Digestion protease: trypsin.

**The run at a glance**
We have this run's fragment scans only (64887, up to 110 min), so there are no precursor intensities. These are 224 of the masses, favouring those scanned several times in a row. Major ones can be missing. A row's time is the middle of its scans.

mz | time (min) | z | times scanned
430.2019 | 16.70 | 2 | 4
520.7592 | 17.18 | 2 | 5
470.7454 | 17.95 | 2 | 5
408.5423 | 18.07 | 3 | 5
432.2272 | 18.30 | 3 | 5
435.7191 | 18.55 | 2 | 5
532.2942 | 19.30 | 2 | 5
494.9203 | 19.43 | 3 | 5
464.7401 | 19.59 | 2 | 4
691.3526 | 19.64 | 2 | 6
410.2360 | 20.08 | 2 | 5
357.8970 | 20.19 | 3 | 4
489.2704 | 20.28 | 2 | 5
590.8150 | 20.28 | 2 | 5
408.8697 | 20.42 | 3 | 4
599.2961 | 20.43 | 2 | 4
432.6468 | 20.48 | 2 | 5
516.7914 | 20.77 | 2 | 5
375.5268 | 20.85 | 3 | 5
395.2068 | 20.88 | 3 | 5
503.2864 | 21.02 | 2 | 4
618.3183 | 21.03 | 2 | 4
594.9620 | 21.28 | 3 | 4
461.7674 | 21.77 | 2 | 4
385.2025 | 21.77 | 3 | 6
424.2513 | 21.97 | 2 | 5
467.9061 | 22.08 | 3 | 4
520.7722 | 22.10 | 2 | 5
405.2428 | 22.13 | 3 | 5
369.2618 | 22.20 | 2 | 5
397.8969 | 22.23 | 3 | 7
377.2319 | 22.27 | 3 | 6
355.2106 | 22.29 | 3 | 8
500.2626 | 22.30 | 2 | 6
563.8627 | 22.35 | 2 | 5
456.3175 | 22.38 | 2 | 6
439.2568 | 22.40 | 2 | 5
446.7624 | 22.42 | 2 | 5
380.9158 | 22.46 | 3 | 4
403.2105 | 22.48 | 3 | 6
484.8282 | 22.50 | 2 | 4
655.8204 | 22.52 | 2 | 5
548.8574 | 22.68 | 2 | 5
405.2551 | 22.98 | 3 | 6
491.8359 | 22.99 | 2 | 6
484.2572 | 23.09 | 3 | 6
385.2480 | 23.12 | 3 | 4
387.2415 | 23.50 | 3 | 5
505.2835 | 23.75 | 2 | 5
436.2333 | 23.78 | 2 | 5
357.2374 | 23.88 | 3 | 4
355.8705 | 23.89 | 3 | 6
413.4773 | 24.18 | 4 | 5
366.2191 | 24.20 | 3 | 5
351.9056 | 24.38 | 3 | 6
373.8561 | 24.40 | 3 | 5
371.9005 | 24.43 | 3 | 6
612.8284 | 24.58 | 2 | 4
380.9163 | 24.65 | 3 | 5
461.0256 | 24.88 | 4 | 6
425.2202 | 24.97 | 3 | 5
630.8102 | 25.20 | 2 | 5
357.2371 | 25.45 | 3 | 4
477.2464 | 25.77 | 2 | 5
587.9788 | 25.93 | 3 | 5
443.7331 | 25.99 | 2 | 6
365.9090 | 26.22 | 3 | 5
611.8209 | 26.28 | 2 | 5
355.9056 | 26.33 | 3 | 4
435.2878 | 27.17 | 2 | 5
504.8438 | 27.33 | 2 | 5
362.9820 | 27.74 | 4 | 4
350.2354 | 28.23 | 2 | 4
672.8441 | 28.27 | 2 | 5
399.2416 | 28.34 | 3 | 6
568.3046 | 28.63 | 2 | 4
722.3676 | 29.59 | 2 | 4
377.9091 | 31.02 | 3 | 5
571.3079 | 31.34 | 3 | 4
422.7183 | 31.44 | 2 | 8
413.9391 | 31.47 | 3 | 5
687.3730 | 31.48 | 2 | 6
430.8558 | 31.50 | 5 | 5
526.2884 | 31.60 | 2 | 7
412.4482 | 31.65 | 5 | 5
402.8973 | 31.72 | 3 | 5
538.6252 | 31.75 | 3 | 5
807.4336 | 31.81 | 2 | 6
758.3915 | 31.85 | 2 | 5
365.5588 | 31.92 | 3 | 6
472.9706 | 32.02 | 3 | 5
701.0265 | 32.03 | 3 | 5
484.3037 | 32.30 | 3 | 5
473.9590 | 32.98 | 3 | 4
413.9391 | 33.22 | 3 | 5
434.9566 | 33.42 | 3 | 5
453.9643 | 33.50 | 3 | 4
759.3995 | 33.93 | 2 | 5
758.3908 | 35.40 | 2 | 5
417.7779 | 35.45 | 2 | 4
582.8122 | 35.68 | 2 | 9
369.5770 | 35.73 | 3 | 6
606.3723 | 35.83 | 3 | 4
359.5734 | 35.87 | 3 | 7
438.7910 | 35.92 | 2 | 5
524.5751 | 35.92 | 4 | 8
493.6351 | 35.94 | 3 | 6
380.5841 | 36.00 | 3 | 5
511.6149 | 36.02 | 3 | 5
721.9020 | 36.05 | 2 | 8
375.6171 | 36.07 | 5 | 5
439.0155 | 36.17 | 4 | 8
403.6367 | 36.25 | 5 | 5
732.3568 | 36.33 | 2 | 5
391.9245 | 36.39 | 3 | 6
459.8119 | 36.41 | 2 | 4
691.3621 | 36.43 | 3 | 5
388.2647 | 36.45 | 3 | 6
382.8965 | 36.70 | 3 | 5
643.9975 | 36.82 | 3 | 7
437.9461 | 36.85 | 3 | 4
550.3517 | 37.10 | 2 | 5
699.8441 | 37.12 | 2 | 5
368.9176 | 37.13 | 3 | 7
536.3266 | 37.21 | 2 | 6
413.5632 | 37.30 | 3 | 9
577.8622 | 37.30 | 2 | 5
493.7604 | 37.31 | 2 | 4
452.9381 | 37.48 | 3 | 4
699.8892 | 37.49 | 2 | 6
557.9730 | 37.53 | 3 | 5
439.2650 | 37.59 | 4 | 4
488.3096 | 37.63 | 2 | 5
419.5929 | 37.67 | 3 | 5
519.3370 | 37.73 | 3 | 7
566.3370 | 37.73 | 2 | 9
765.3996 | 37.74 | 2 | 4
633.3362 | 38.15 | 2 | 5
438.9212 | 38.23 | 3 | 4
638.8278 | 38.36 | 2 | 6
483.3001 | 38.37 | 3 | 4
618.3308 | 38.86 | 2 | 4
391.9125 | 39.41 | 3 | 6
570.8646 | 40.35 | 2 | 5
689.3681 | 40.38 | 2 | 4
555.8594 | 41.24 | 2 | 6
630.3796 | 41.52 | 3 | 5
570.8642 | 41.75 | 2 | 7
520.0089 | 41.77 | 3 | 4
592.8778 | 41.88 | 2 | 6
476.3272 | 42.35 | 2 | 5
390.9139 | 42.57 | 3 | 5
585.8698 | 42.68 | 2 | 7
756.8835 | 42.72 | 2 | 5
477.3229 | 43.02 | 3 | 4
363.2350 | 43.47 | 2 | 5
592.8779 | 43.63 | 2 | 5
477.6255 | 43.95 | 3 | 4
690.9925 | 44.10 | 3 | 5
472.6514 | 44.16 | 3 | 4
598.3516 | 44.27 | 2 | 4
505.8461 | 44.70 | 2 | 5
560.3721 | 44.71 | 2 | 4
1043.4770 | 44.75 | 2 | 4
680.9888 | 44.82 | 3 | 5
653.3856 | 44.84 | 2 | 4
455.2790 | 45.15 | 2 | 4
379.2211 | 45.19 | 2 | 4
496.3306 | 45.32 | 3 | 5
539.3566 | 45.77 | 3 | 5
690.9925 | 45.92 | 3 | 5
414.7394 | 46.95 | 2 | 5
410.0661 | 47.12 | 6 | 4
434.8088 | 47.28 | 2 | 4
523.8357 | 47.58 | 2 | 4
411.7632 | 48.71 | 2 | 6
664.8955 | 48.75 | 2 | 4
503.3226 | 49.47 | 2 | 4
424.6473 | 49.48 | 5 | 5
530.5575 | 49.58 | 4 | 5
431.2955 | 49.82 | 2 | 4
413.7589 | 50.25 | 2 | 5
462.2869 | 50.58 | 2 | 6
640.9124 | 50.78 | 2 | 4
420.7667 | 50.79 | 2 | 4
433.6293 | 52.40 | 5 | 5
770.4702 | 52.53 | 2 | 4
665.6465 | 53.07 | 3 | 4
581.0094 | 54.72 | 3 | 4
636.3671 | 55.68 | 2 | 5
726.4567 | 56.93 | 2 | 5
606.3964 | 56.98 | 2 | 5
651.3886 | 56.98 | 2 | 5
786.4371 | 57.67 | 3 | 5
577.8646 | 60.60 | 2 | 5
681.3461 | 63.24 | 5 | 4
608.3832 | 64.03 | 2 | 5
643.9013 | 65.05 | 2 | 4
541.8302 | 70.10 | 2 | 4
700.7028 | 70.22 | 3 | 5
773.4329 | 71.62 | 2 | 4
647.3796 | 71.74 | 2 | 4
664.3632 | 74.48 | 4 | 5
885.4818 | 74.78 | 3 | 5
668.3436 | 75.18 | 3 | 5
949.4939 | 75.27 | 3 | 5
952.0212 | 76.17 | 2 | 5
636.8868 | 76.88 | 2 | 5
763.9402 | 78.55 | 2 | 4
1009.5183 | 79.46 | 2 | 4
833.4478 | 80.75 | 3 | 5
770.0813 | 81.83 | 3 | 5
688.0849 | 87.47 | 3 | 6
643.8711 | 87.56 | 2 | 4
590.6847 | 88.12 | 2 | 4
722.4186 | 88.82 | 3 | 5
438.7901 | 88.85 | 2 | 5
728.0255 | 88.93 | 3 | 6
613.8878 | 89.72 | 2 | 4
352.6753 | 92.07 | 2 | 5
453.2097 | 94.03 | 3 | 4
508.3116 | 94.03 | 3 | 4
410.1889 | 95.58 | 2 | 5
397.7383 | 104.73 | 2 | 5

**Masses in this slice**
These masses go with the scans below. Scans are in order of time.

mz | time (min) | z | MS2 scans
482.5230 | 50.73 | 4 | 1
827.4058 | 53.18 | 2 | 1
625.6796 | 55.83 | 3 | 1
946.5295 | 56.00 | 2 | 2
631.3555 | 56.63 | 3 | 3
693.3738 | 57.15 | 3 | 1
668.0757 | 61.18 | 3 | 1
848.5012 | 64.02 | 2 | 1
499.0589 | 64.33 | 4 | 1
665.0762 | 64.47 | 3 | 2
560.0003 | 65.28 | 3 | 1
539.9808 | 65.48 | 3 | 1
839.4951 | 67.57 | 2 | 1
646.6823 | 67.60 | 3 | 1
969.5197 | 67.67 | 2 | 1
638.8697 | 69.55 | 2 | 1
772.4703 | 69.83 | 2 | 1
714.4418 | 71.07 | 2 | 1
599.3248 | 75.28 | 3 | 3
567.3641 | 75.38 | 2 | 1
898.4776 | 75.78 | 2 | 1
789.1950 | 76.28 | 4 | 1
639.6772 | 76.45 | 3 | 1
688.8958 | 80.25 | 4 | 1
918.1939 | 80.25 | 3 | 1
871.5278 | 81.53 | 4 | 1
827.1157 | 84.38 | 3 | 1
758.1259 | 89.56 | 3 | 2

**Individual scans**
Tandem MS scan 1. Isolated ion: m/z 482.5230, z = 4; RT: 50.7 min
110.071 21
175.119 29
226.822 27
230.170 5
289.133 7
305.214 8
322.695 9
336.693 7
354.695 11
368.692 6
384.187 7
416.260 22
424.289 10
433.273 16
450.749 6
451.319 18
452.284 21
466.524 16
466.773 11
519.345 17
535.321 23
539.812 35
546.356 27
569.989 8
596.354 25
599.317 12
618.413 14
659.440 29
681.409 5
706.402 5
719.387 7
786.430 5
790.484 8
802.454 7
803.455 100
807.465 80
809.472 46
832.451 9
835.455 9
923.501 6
Match: (+304.21)-FM(+15.99)HLDK(+304.21)DGAIR
ID confidence: 99%
Explained peaks: 539.812: y7 2+ | 175.119: y1 | 596.354: y8 2+ | 535.321: b2-CH4SO | 416.260: y4 | 110.071: Imm-H | 452.284: b1 | 466.524: precursor-CH4SO 4+ | 599.317: b2 | 466.773: precursor-CH4SO 4+ iso1 | 424.289: a1 | 305.214: whole tag | 368.692: b3 2+

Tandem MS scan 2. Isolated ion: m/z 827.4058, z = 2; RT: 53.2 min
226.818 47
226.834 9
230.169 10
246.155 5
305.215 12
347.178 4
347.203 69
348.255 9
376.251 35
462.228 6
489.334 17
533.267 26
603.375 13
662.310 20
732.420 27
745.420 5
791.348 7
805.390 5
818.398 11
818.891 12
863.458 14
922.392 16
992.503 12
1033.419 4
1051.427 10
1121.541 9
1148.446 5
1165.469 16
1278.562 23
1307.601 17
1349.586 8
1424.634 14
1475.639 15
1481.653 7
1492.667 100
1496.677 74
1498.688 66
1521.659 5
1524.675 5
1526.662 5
Match: (+304.21)-ALNEMEEADTAR
ID confidence: 99%
Explained peaks: 347.203: y3 | 376.251: b1 | 732.420: b4 | 533.267: y5 | 1278.562: y11 | 662.310: y6 | 1307.601: b9 | 489.334: b2 | 922.392: y8 | 1165.469: y10 | 863.458: b5 | 603.375: b3 | 818.891: precursor-NH3 2+ | 305.215: whole tag | 992.503: b6 | 818.398: precursor-H2O 2+ | 1051.427: y9 | 348.255: a1 | 1121.541: b7 | 791.348: y7 | 462.228: y4 | 246.155: y2 | 1148.446: y10-NH3 | 1033.419: y9-H2O

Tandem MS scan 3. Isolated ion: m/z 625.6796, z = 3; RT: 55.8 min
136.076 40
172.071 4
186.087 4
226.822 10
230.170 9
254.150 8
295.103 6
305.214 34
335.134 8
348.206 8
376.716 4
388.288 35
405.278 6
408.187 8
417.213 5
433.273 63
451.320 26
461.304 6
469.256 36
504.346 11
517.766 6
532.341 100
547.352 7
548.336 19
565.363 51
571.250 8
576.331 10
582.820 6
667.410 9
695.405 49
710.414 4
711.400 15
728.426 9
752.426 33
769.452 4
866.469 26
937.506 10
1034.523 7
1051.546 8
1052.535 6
Match: (+304.21)-QVYGNAN(-17.03)LYNK(+304.21)
ID confidence: 75%
Close rivals: none of these 25%
Explained peaks: 532.341: b2 | 433.273: b1 | 565.363: y2 | 695.405: b3 | 136.076: Imm-Y | 305.214: whole tag | 752.426: b4 | 866.469: b5 | 451.320: y1 | 548.336: y2-NH3 | 711.400: y3-NH3 | 504.346: a2 | 937.506: b6 | 667.410: a3 | 728.426: y3 | 335.134: internal-YGN | 1034.523: b7 | 547.352: y2-H2O | 405.278: a1 | 710.414: y3-H2O | 172.071: internal-GN | 186.087: internal-NA

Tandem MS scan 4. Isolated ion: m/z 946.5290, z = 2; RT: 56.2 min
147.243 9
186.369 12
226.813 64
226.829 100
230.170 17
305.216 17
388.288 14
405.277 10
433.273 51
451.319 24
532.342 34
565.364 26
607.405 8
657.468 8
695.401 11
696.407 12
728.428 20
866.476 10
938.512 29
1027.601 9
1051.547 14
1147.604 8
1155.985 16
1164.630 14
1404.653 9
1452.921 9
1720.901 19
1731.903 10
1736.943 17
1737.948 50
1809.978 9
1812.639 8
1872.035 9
Match: (+304.21)-QVYGNANLYNK(+304.21)
ID confidence: 99%
Explained peaks: 433.273: b1 | 532.342: b2 | 565.364: y2 | 451.319: y1 | 728.428: y3 | 305.216: whole tag | 1164.630: b8 | 1051.547: b7 | 695.401: b3 | 866.476: b5 | 405.277: a1 | 1147.604: b8-NH3

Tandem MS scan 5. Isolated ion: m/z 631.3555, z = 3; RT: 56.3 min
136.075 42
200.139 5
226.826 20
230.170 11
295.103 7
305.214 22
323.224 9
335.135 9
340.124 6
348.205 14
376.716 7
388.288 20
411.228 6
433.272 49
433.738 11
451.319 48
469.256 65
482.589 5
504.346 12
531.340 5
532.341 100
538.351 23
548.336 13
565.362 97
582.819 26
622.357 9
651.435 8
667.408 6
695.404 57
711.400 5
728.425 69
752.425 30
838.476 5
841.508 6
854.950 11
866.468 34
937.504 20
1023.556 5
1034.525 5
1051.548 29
Same neutral mass as scan 4, at another charge and at about the same time. Shared peaks include that scan's b1, b2, b3, b5, b7, y1, y2 and y3.
Match: (+304.21)-QVYGNANLYNK(+304.21)
ID confidence: 99%
Explained peaks: 532.341: b2 | 565.362: y2 | 728.425: y3 | 695.404: b3 | 433.272: b1 | 451.319: y1 | 136.075: Imm-Y | 866.468: b5 | 752.425: b4 | 1051.548: b7 | 305.214: whole tag | 937.504: b6 | 548.336: y2-NH3 | 504.346: a2 | 335.135: internal-YGN | 841.508: y4 | 667.408: a3 | 1034.525: b7-NH3 | 711.400: y3-NH3 | 838.476: a5 | 1023.556: a7

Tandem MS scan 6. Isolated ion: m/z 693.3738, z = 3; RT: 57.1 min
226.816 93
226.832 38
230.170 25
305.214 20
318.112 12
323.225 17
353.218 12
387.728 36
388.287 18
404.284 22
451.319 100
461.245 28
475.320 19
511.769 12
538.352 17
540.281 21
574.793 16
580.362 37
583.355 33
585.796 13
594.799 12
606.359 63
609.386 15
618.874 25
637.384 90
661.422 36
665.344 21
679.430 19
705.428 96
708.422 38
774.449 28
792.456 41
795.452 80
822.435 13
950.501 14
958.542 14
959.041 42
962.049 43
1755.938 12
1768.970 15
Match: (+304.21)-VAMVSM(+15.99)TGSVSAGEK(+304.21)
ID confidence: 99%
Explained peaks: 451.319: y1 | 705.428: b4 | 637.384: y3 | 795.452: y5 | 606.359: b3 | 792.456: b5 | 708.422: y4 | 580.362: y2 | 774.449: b5-H2O | 404.284: b1 | 305.214: whole tag | 475.320: b2

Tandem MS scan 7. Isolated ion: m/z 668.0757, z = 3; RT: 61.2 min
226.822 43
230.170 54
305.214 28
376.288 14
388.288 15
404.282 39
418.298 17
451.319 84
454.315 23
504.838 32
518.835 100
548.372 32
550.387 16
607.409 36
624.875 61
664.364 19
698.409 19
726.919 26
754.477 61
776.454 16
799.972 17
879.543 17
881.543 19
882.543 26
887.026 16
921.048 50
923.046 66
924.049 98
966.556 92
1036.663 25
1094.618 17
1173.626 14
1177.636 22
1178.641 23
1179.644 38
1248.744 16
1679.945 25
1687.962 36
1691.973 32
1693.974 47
Match: (+304.21)-VK(+304.21)AEPDFGVK(+304.21)
ID confidence: 99%
Explained peaks: 518.835: b4 2+ | 966.556: y6 | 451.319: y1 | 624.875: b6 2+ | 754.477: y4 | 404.282: b1 | 607.409: y3 | 305.214: whole tag | 726.919: b8 2+ | 1036.663: b4 | 454.315: b3 2+ | 698.409: b7 2+ | 799.972: y9 2+ | 1248.744: b6 | 776.454: b9 2+ | 550.387: y2 | 376.288: a1

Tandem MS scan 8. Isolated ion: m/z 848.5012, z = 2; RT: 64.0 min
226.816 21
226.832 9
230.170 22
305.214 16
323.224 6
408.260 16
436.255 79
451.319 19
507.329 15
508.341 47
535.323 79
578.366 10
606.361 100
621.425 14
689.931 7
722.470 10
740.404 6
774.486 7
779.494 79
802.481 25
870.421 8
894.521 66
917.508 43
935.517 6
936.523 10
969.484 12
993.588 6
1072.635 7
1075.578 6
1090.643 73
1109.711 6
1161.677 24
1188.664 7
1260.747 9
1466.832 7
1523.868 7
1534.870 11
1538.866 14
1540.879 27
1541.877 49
Match: (+304.21)-MVAPVDGTIGK(+304.21)
ID confidence: 99%
Explained peaks: 606.361: b3 | 535.323: b2 | 779.494: y5 | 436.255: b1 | 1090.643: y8 | 894.521: y6 | 508.341: y2 | 917.508: b6 | 802.481: b5 | 1161.677: y9 | 451.319: y1 | 408.260: a1 | 305.214: whole tag | 507.329: a2 | 621.425: y3 | 578.366: a3 | 722.470: y4 | 1260.747: y10 | 774.486: a5 | 1072.635: y8-H2O | 1188.664: b9 | 993.588: y7 | 1075.578: b8

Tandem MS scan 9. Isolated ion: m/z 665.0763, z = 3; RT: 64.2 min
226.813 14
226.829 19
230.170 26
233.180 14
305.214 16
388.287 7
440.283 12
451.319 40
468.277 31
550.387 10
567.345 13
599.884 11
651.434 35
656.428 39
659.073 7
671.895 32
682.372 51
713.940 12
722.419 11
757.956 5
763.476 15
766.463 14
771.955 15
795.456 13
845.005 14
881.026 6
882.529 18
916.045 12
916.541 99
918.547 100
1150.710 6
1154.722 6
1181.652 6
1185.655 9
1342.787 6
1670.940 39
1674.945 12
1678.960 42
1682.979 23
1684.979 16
Match: (+304.21)-YVDIK(+304.21)DTVK(+304.21)
ID confidence: 99%
Explained peaks: 682.372: b3 | 451.319: y1 | 656.428: y6 2+ | 651.434: y3 | 671.895: b6 2+ | 468.277: b1 | 305.214: whole tag | 763.476: y8 2+ | 771.955: b8 2+ | 766.463: y4 | 567.345: b2 | 795.456: b4 | 440.283: a1 | 713.940: y7 2+ | 599.884: y5 2+ | 722.419: b7 2+ | 550.387: y2 | 659.073: precursor-H2O 3+ | 1342.787: b6

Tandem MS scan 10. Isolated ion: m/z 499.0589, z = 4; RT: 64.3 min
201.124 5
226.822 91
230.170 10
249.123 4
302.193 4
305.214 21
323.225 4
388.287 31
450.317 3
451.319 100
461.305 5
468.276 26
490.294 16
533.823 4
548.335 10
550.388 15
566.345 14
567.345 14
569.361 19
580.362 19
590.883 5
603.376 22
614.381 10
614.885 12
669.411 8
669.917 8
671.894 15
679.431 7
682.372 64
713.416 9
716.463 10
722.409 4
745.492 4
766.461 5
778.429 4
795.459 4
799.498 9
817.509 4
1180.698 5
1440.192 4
Same neutral mass as scan 9, at another charge and at about the same time. The peaks in common include scan 9's b1, b2, b3, b4, b6 2+, y1, y2 and y4.
Match: (+304.21)-YVDIK(+304.21)DTVK(+304.21)
ID confidence: 99%
Explained peaks: 451.319: y1 | 682.372: b3 | 468.276: b1 | 305.214: whole tag | 550.388: y2 | 671.894: b6 2+ | 567.345: b2 | 614.885: b5 2+ iso1 | 614.381: b5 2+ | 548.335: internal-K(+304.21)D | 713.416: b7-H2O 2+ | 766.461: y4 | 590.883: y5-H2O 2+ | 201.124: internal-TV | 795.459: b4
Probable co-eluting peptide: (+304.21)-QGLLTVEK(+304.21) (3+), giving 490.294: b2 | 580.362: y2 | 603.376: b3 | 679.431: y3 | 716.463: b4 | 817.509: b5

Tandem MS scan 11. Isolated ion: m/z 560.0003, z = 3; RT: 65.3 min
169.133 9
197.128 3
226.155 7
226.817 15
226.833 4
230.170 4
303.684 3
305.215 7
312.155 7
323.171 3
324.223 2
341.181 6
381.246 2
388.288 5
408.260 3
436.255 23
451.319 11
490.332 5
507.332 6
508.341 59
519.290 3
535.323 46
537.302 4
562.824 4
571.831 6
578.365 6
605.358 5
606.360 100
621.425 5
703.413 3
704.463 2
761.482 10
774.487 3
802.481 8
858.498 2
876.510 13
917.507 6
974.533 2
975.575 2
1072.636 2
Against scan 8, this peptide measures about 18.01 Da lighter. The peaks in common include scan 8's b1, b2, b3, b5, b6, y1, y2 and y3. Moved by the same mass: scan 8's y4 to 704.463, y5 to 761.482, y6 to 876.510, y7 to 975.575, y8 to 1072.636.
Match: (+304.21)-MVAPVDGT(-18.01)IGK(+304.21)
ID confidence: 90%
Explained peaks: 606.360: b3 | 508.341: y2 | 535.323: b2 | 436.255: b1 | 876.510: y6 | 451.319: y1 | 761.482: y5 | 169.133: internal-PV-CO | 802.481: b5 | 312.155: internal-PVD | 305.215: whole tag | 578.365: a3 | 917.507: b6 | 507.332: a2 | 621.425: y3 | 490.332: y2-H2O | 774.487: a5 | 408.260: a1 | 197.128: internal-PV | 703.413: b4 | 858.498: y6-H2O | 381.246: y5 2+ | 1072.636: y8 | 975.575: y7 | 974.533: b7 | 704.463: y4

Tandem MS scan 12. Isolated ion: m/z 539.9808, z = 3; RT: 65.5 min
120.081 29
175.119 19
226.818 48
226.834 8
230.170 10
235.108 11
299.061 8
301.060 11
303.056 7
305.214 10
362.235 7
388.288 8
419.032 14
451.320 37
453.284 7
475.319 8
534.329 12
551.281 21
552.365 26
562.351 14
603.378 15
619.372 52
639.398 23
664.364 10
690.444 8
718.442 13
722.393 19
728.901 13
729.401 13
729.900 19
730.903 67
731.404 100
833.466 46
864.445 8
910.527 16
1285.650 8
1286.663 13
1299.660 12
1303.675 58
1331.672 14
Match: (+304.21)-MDLAEFK(+304.21)R
ID confidence: 70%
Close rivals: (+304.21)-MDIAEFK(+304.21)R 15%
The sequence fits with Ile and with Leu.
Explained peaks (best match): 120.081: Imm-F | 551.281: b2 | 175.119: y1 | 534.329: y6 2+ | 664.364: b3 | 305.214: whole tag | 864.445: b5

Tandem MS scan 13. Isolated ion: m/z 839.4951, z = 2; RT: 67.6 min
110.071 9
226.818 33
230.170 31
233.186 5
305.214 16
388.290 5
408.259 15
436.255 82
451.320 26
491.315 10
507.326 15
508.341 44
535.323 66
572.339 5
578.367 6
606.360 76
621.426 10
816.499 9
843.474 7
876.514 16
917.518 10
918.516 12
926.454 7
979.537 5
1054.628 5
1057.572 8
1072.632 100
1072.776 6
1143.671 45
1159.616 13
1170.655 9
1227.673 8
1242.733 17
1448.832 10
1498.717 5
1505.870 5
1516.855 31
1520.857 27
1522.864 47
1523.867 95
The same neutral mass as scan 11, at another charge, but 2 min later. Recurring here: scan 11's b1, b2, b3, y1, y2, y3, y6 and y8.
Match: (+304.21)-MVAPVDGT(-18.01)IGK(+304.21)
ID confidence: 75%
Close rivals: (+304.21)-MVAPVD(-18.01)GTIGK(+304.21) 10%
The peaks do not settle the modification site.
Explained peaks (best match): 1072.632: y8 | 436.255: b1 | 606.360: b3 | 535.323: b2 | 1143.671: y9 | 508.341: y2 | 451.320: y1 | 1242.733: y10 | 876.514: y6 | 305.214: whole tag | 507.326: a2 | 408.259: a1 | 621.426: y3 | 491.315: y2-NH3 | 1170.655: b9 | 1227.673: b10 | 1057.572: b8 | 578.367: a3 | 1054.628: y8-H2O | 572.339: y9 2+

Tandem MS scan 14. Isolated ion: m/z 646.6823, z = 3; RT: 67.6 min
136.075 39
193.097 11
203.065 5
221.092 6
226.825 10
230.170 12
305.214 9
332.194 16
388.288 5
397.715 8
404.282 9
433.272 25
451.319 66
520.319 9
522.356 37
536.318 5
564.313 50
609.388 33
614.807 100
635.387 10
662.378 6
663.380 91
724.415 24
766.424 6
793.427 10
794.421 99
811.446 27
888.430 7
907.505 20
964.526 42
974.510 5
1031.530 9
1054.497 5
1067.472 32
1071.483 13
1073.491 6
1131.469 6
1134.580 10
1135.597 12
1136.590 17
Match: (+304.21)-QMVMIGYSDSAK(+304.21)
ID confidence: 99%
Explained peaks: 794.421: b4 | 663.380: b3 | 451.319: y1 | 564.313: b2 | 964.526: b6 | 136.075: Imm-Y | 522.356: y2 | 609.388: y3 | 811.446: y5 | 433.272: b1 | 724.415: y4 | 907.505: b5 | 193.097: internal-GY-CO | 635.387: a3 | 305.214: whole tag | 1031.530: y7 | 397.715: y5-NH3 2+ | 766.424: a4 | 221.092: internal-GY | 536.318: a2 | 203.065: internal-SD | 974.510: y6

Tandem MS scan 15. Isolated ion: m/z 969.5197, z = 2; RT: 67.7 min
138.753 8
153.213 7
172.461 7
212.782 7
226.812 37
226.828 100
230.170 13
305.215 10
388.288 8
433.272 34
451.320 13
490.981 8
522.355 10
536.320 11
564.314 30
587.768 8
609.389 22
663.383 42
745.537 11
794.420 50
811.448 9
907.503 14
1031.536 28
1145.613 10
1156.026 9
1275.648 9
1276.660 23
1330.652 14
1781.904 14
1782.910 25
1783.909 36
Same neutral mass as scan 14, at another charge and at about the same time. Recurring here: that scan's b3, b4, b5, y1, y2, y3, y5 and y7.
Match: (+304.21)-QMVMIGYSDSAK(+304.21)
ID confidence: 99%
Explained peaks: 794.420: b4 | 663.383: b3 | 433.272: b1 | 564.314: b2 | 1031.536: y7 | 609.389: y3 | 907.503: b5 | 451.320: y1 | 536.320: a2 | 305.215: whole tag | 522.355: y2 | 811.448: y5 | 1275.648: y9

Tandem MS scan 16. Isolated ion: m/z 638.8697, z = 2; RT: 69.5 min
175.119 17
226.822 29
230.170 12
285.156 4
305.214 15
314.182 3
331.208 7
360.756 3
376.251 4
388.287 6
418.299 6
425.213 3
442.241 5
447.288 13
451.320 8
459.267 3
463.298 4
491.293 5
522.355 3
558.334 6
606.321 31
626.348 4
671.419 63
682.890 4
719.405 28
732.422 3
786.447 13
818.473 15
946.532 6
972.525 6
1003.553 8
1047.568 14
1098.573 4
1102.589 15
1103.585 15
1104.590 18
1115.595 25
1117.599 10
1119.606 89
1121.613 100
Match: (+304.21)-WDIVQGVR
ID confidence: 99%
Explained peaks: 671.419: y6 | 606.321: b2 | 719.405: b3 | 175.119: y1 | 305.214: whole tag | 818.473: b4 | 786.447: y7 | 1003.553: b6 | 331.208: y3 | 558.334: y5 | 946.532: b5 | 442.241: y4-NH3 | 491.293: b1 | 463.298: a1 | 285.156: internal-VQG | 314.182: y3-NH3 | 459.267: y4

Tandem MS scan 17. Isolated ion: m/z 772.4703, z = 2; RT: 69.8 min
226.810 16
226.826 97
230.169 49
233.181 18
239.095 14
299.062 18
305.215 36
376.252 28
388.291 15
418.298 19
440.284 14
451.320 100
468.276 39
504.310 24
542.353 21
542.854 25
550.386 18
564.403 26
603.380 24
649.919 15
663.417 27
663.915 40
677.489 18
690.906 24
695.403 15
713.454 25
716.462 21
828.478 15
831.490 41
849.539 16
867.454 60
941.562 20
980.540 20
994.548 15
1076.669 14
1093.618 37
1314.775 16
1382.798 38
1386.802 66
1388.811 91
Match: (+304.21)-AQVLDYVK(+304.21)
ID confidence: 90%
Explained peaks: 451.320: y1 | 831.490: b5 | 1093.618: b7 | 305.215: whole tag | 376.252: b1 | 713.454: y3 | 603.380: b3 | 504.310: b2 | 716.462: b4 | 941.562: y5 | 550.386: y2 | 828.478: y4 | 994.548: b6

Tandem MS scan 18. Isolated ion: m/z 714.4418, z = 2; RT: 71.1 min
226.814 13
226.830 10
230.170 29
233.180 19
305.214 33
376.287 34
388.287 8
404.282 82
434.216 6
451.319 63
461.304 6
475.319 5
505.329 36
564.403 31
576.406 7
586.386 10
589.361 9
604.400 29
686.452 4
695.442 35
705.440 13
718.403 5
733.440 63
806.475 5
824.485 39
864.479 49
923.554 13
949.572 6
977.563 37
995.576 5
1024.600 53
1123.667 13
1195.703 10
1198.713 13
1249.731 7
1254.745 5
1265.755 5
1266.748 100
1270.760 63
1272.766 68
Match: (+304.21)-VTVEMLK(+304.21)
ID confidence: 99%
Explained peaks: 404.282: b1 | 451.319: y1 | 733.440: b4 | 1024.600: y6 | 864.479: b5 | 824.485: y4 | 977.563: b6 | 505.329: b2 | 695.442: y3 | 376.287: a1 | 305.214: whole tag | 564.403: y2 | 604.400: b3 | 705.440: precursor-H2O 2+ | 923.554: y5 | 586.386: b3-H2O | 576.406: a3 | 949.572: a6 | 806.475: y4-H2O

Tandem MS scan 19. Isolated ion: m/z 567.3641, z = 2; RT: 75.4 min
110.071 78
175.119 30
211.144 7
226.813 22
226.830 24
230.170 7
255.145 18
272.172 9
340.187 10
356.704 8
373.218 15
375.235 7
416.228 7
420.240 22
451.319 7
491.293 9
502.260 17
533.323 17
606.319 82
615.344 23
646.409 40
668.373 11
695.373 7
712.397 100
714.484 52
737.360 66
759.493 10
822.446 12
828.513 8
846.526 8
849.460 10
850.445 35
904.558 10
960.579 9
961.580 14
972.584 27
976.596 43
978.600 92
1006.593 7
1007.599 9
Match: (+304.21)-DILISLR
ID confidence: 45%
Close rivals: (+304.21)-DIILSLR 45%; (+304.21)-DILLSLR 5%
The sequence fits with Ile and with Leu.
Explained peaks (best match): 714.484: y6 | 646.409: b3 | 175.119: y1 | 420.240: b1 | 533.323: b2 | 759.493: b4 | 828.513: b5-H2O | 846.526: b5 | 375.235: y3

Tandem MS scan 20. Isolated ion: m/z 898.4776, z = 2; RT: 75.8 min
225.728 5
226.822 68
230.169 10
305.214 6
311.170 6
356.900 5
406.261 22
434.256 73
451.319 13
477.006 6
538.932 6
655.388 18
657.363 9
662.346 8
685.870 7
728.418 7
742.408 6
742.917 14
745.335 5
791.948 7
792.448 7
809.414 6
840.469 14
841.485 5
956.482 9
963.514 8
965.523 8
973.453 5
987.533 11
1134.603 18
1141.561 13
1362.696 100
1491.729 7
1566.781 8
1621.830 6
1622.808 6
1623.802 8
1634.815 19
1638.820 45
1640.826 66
Match: (+304.21)-EPMFFGQPVNVAR
ID confidence: 99%
Explained peaks: 1362.696: y12 | 434.256: b1 | 406.261: a1 | 1134.603: y10 | 655.388: y6 | 840.469: y8 | 1141.561: b7 | 987.533: y9 | 956.482: b5 | 662.346: b3 | 1621.830: b12 | 311.170: internal-PVN | 809.414: b4 | 305.214: whole tag

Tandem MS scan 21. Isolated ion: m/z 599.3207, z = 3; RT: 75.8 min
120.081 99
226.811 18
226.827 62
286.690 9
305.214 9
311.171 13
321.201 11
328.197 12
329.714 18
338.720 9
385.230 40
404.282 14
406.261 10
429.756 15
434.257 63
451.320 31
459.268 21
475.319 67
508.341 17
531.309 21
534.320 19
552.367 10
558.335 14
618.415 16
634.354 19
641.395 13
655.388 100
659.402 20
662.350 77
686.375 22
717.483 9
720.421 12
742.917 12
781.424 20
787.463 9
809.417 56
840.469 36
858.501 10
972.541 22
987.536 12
The same neutral mass as scan 20, in a different charge state and at about the same time. Recurring here: that scan's b1, b3, b4, y6, y8 and y9.
Match: (+304.21)-EPMFFGQPVNVAR
ID confidence: 99%
Explained peaks: 655.388: y6 | 120.081: Imm-F | 662.350: b3 | 434.257: b1 | 809.417: b4 | 840.469: y8 | 459.268: y4 | 531.309: b2 | 781.424: a4 | 634.354: a3 | 558.335: y5 | 311.171: internal-PVN | 987.536: y9 | 328.197: y6 2+ | 406.261: a1 | 305.214: whole tag

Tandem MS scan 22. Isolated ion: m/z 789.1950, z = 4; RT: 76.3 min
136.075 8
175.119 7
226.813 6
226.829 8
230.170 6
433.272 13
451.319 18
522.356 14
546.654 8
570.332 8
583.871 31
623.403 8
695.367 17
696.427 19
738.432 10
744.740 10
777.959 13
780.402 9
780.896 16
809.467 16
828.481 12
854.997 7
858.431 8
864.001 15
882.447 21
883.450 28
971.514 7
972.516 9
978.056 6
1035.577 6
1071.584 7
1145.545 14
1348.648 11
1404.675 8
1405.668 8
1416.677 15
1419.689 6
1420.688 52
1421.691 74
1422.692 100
Match: (+304.21)-K(+304.21)ITSQPQYTAVENYIADTAK(+304.21)
ID confidence: 99%
Explained peaks: 583.871: b5 2+ | 696.427: b7 2+ | 451.319: y1 | 809.467: y5 | 864.001: b10 2+ | 522.356: y2 | 777.959: b8 2+ | 828.481: b9 2+ | 738.432: y4 | 136.075: Imm-Y | 623.403: y3 | 854.997: b10-H2O 2+ | 978.056: b12 2+
Probable co-eluting peptide: (+304.21)-QFDYLVNSMR (2+), giving 175.119: y1 | 695.367: b3 | 858.431: b4 | 882.447: y7 | 971.514: b5

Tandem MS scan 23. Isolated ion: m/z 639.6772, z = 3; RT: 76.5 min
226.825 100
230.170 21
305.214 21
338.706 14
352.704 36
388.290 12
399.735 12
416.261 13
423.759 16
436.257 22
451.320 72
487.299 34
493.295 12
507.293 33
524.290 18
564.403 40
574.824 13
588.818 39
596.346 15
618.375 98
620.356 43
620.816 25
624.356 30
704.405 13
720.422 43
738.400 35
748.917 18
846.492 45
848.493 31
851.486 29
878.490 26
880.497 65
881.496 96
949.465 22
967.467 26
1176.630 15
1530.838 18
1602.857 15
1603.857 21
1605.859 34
Match: (+304.21)-TVDMDTVLNHALAGR
ID confidence: 99%
Explained peaks: 620.356: b3 | 738.400: y7 | 487.299: y5 | 624.356: y6 | 851.486: y8 | 967.467: b6 | 949.465: b6-H2O | 305.214: whole tag | 416.261: y4

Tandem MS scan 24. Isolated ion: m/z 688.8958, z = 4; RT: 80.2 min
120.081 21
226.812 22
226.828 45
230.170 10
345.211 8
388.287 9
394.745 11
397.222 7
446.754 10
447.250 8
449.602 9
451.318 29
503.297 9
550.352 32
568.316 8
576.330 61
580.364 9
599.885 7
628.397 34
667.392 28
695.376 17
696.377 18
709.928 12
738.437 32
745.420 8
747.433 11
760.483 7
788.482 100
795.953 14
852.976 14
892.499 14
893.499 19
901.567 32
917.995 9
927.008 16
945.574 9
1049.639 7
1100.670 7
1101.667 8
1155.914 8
Match: (+304.21)-VGDIVIFNDGYGVK(+304.21)SEK(+304.21)
ID confidence: 99%
Explained peaks: 788.482: b5 | 576.330: b3 | 628.397: y6 2+ | 901.567: b6 | 550.352: y4 2+ | 738.437: y8 2+ | 451.318: y1 | 667.392: y3 | 120.081: Imm-F | 852.976: y10 2+ | 795.953: y9 2+ | 709.928: y7 2+ | 580.364: y2 | 917.995: y11-NH3 2+ | 760.483: a5 | 599.885: y5 2+

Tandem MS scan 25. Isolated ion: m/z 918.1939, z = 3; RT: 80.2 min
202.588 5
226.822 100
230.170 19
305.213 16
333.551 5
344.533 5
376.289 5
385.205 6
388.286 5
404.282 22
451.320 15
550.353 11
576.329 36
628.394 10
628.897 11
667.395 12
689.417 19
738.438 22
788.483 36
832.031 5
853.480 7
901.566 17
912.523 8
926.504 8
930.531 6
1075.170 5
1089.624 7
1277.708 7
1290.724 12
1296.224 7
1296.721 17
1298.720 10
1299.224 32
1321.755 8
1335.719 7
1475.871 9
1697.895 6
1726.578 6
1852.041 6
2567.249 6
The same neutral mass as scan 24, in a different charge state and at about the same time. The peaks in common include that scan's b3, b5, b6, y1, y3, y4 2+, y6 2+ and y8 2+.
Match: (+304.21)-VGDIVIFNDGYGVK(+304.21)SEK(+304.21)
ID confidence: 99%
Explained peaks: 788.483: b5 | 576.329: b3 | 738.438: y8 2+ | 404.282: b1 | 689.417: b4 | 901.566: b6 | 305.213: whole tag | 451.320: y1 | 667.395: y3 | 628.897: y6 2+ iso1 | 550.353: y4 2+ | 628.394: y6 2+ | 1475.871: y8 | 912.523: precursor-NH3 3+ | 926.504: y11 2+ | 1277.708: b9 | 385.205: internal-GDIV | 376.289: a1

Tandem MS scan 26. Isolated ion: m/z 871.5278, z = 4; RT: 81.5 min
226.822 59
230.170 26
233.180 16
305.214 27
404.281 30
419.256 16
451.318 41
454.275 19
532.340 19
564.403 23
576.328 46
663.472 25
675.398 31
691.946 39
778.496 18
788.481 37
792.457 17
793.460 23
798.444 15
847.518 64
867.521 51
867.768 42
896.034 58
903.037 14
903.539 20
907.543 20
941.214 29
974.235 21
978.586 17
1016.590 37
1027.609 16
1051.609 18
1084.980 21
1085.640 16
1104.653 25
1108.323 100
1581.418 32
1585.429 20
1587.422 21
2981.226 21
Match: (+304.21)-VGDVILDVNK(+304.21)QPVDTAK(+304.21)DVLK(+304.21)
ID confidence: 99%
Explained peaks: 847.518: y10 2+ | 576.328: b3 | 451.318: y1 | 691.946: y7 2+ | 788.481: b5 | 1016.590: b7 | 675.398: b4 | 404.281: b1 | 305.214: whole tag | 663.472: y3 | 564.403: y2 | 903.539: y11-NH3 2+ iso1 | 778.496: y4 | 903.037: y11-NH3 2+

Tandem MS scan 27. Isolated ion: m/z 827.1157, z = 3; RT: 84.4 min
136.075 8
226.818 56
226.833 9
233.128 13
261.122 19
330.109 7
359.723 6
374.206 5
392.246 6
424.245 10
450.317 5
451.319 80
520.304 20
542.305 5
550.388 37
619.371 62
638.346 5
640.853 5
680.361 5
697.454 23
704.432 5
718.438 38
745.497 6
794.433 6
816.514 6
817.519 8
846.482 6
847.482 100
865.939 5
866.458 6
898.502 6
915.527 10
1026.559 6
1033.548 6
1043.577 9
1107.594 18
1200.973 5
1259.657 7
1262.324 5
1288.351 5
Match: (+304.21)-SGAVVEPYLSEQW(+31.99)FVK(+304.21)
ID confidence: 90%
Explained peaks: 847.482: b6 | 451.319: y1 | 619.371: b4 | 718.438: b5 | 550.388: y2 | 697.454: y3 | 520.304: b3 | 261.122: internal-PY | 1107.594: b8 | 233.128: internal-PY-CO | 915.527: y4 | 1043.577: y5 | 136.075: Imm-Y | 1259.657: y7 | 1026.559: y5-NH3 | 898.502: y4-NH3 | 392.246: b1 | 374.206: internal-PYL

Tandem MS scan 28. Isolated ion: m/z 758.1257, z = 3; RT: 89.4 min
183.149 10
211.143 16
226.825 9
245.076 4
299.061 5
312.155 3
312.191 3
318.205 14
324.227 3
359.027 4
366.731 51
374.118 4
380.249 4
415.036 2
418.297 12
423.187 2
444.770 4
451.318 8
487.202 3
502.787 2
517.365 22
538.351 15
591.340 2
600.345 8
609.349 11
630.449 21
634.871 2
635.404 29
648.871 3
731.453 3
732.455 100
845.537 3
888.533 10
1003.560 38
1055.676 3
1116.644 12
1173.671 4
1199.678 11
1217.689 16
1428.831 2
Match: (+304.21)-LVLEEDLTPLLPPSK(+304.21)
ID confidence: 99%
Explained peaks: 732.455: y4 | 366.731: y4 2+ | 1003.560: b6 | 635.404: y3 | 517.365: b2 | 630.449: b3 | 211.143: internal-PL | 1217.689: b8 | 538.351: y2 | 318.205: y3 2+ | 1116.644: b7 | 418.297: b1 | 1199.678: b8-H2O | 183.149: internal-PL-CO | 888.533: b5 | 451.318: y1 | 374.118: internal-EED | 245.076: internal-ED | 312.191: internal-LTP | 487.202: internal-LEED | 1055.676: y7 | 324.227: internal-PLL | 845.537: y5

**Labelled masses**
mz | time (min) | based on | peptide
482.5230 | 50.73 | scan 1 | (+304.21)-FM(+15.99)HLDK(+304.21)DGAIR
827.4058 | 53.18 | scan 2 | (+304.21)-ALNEMEEADTAR
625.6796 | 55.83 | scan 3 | (+304.21)-QVYGNAN(-17.03)LYNK(+304.21) (uncertain)
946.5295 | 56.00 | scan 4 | (+304.21)-QVYGNANLYNK(+304.21)
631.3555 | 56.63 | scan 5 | (+304.21)-QVYGNANLYNK(+304.21)
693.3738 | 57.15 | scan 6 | (+304.21)-VAMVSM(+15.99)TGSVSAGEK(+304.21)
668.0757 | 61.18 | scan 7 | (+304.21)-VK(+304.21)AEPDFGVK(+304.21)
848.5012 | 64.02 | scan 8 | (+304.21)-MVAPVDGTIGK(+304.21)
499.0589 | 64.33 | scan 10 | (+304.21)-YVDIK(+304.21)DTVK(+304.21)
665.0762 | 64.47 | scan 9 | (+304.21)-YVDIK(+304.21)DTVK(+304.21)
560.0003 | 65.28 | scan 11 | (+304.21)-MVAPVDGT(-18.01)IGK(+304.21)
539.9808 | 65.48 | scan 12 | (+304.21)-MDLAEFK(+304.21)R (I or L uncertain)
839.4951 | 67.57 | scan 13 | (+304.21)-MVAPVDGT(-18.01)IGK(+304.21) (site uncertain)
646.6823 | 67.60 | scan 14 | (+304.21)-QMVMIGYSDSAK(+304.21)
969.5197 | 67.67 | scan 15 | (+304.21)-QMVMIGYSDSAK(+304.21)
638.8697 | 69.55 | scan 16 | (+304.21)-WDIVQGVR
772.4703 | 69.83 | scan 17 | (+304.21)-AQVLDYVK(+304.21)
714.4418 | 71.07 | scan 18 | (+304.21)-VTVEMLK(+304.21)
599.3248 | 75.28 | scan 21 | (+304.21)-EPMFFGQPVNVAR
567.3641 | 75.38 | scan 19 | (+304.21)-DILISLR (I or L uncertain)
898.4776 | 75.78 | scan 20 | (+304.21)-EPMFFGQPVNVAR
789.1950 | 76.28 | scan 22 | (+304.21)-K(+304.21)ITSQPQYTAVENYIADTAK(+304.21)
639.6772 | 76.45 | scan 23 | (+304.21)-TVDMDTVLNHALAGR
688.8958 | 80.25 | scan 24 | (+304.21)-VGDIVIFNDGYGVK(+304.21)SEK(+304.21)
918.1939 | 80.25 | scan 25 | (+304.21)-VGDIVIFNDGYGVK(+304.21)SEK(+304.21)
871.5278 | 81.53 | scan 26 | (+304.21)-VGDVILDVNK(+304.21)QPVDTAK(+304.21)DVLK(+304.21)
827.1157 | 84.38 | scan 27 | (+304.21)-SGAVVEPYLSEQW(+31.99)FVK(+304.21)
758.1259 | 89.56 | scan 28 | (+304.21)-LVLEEDLTPLLPPSK(+304.21)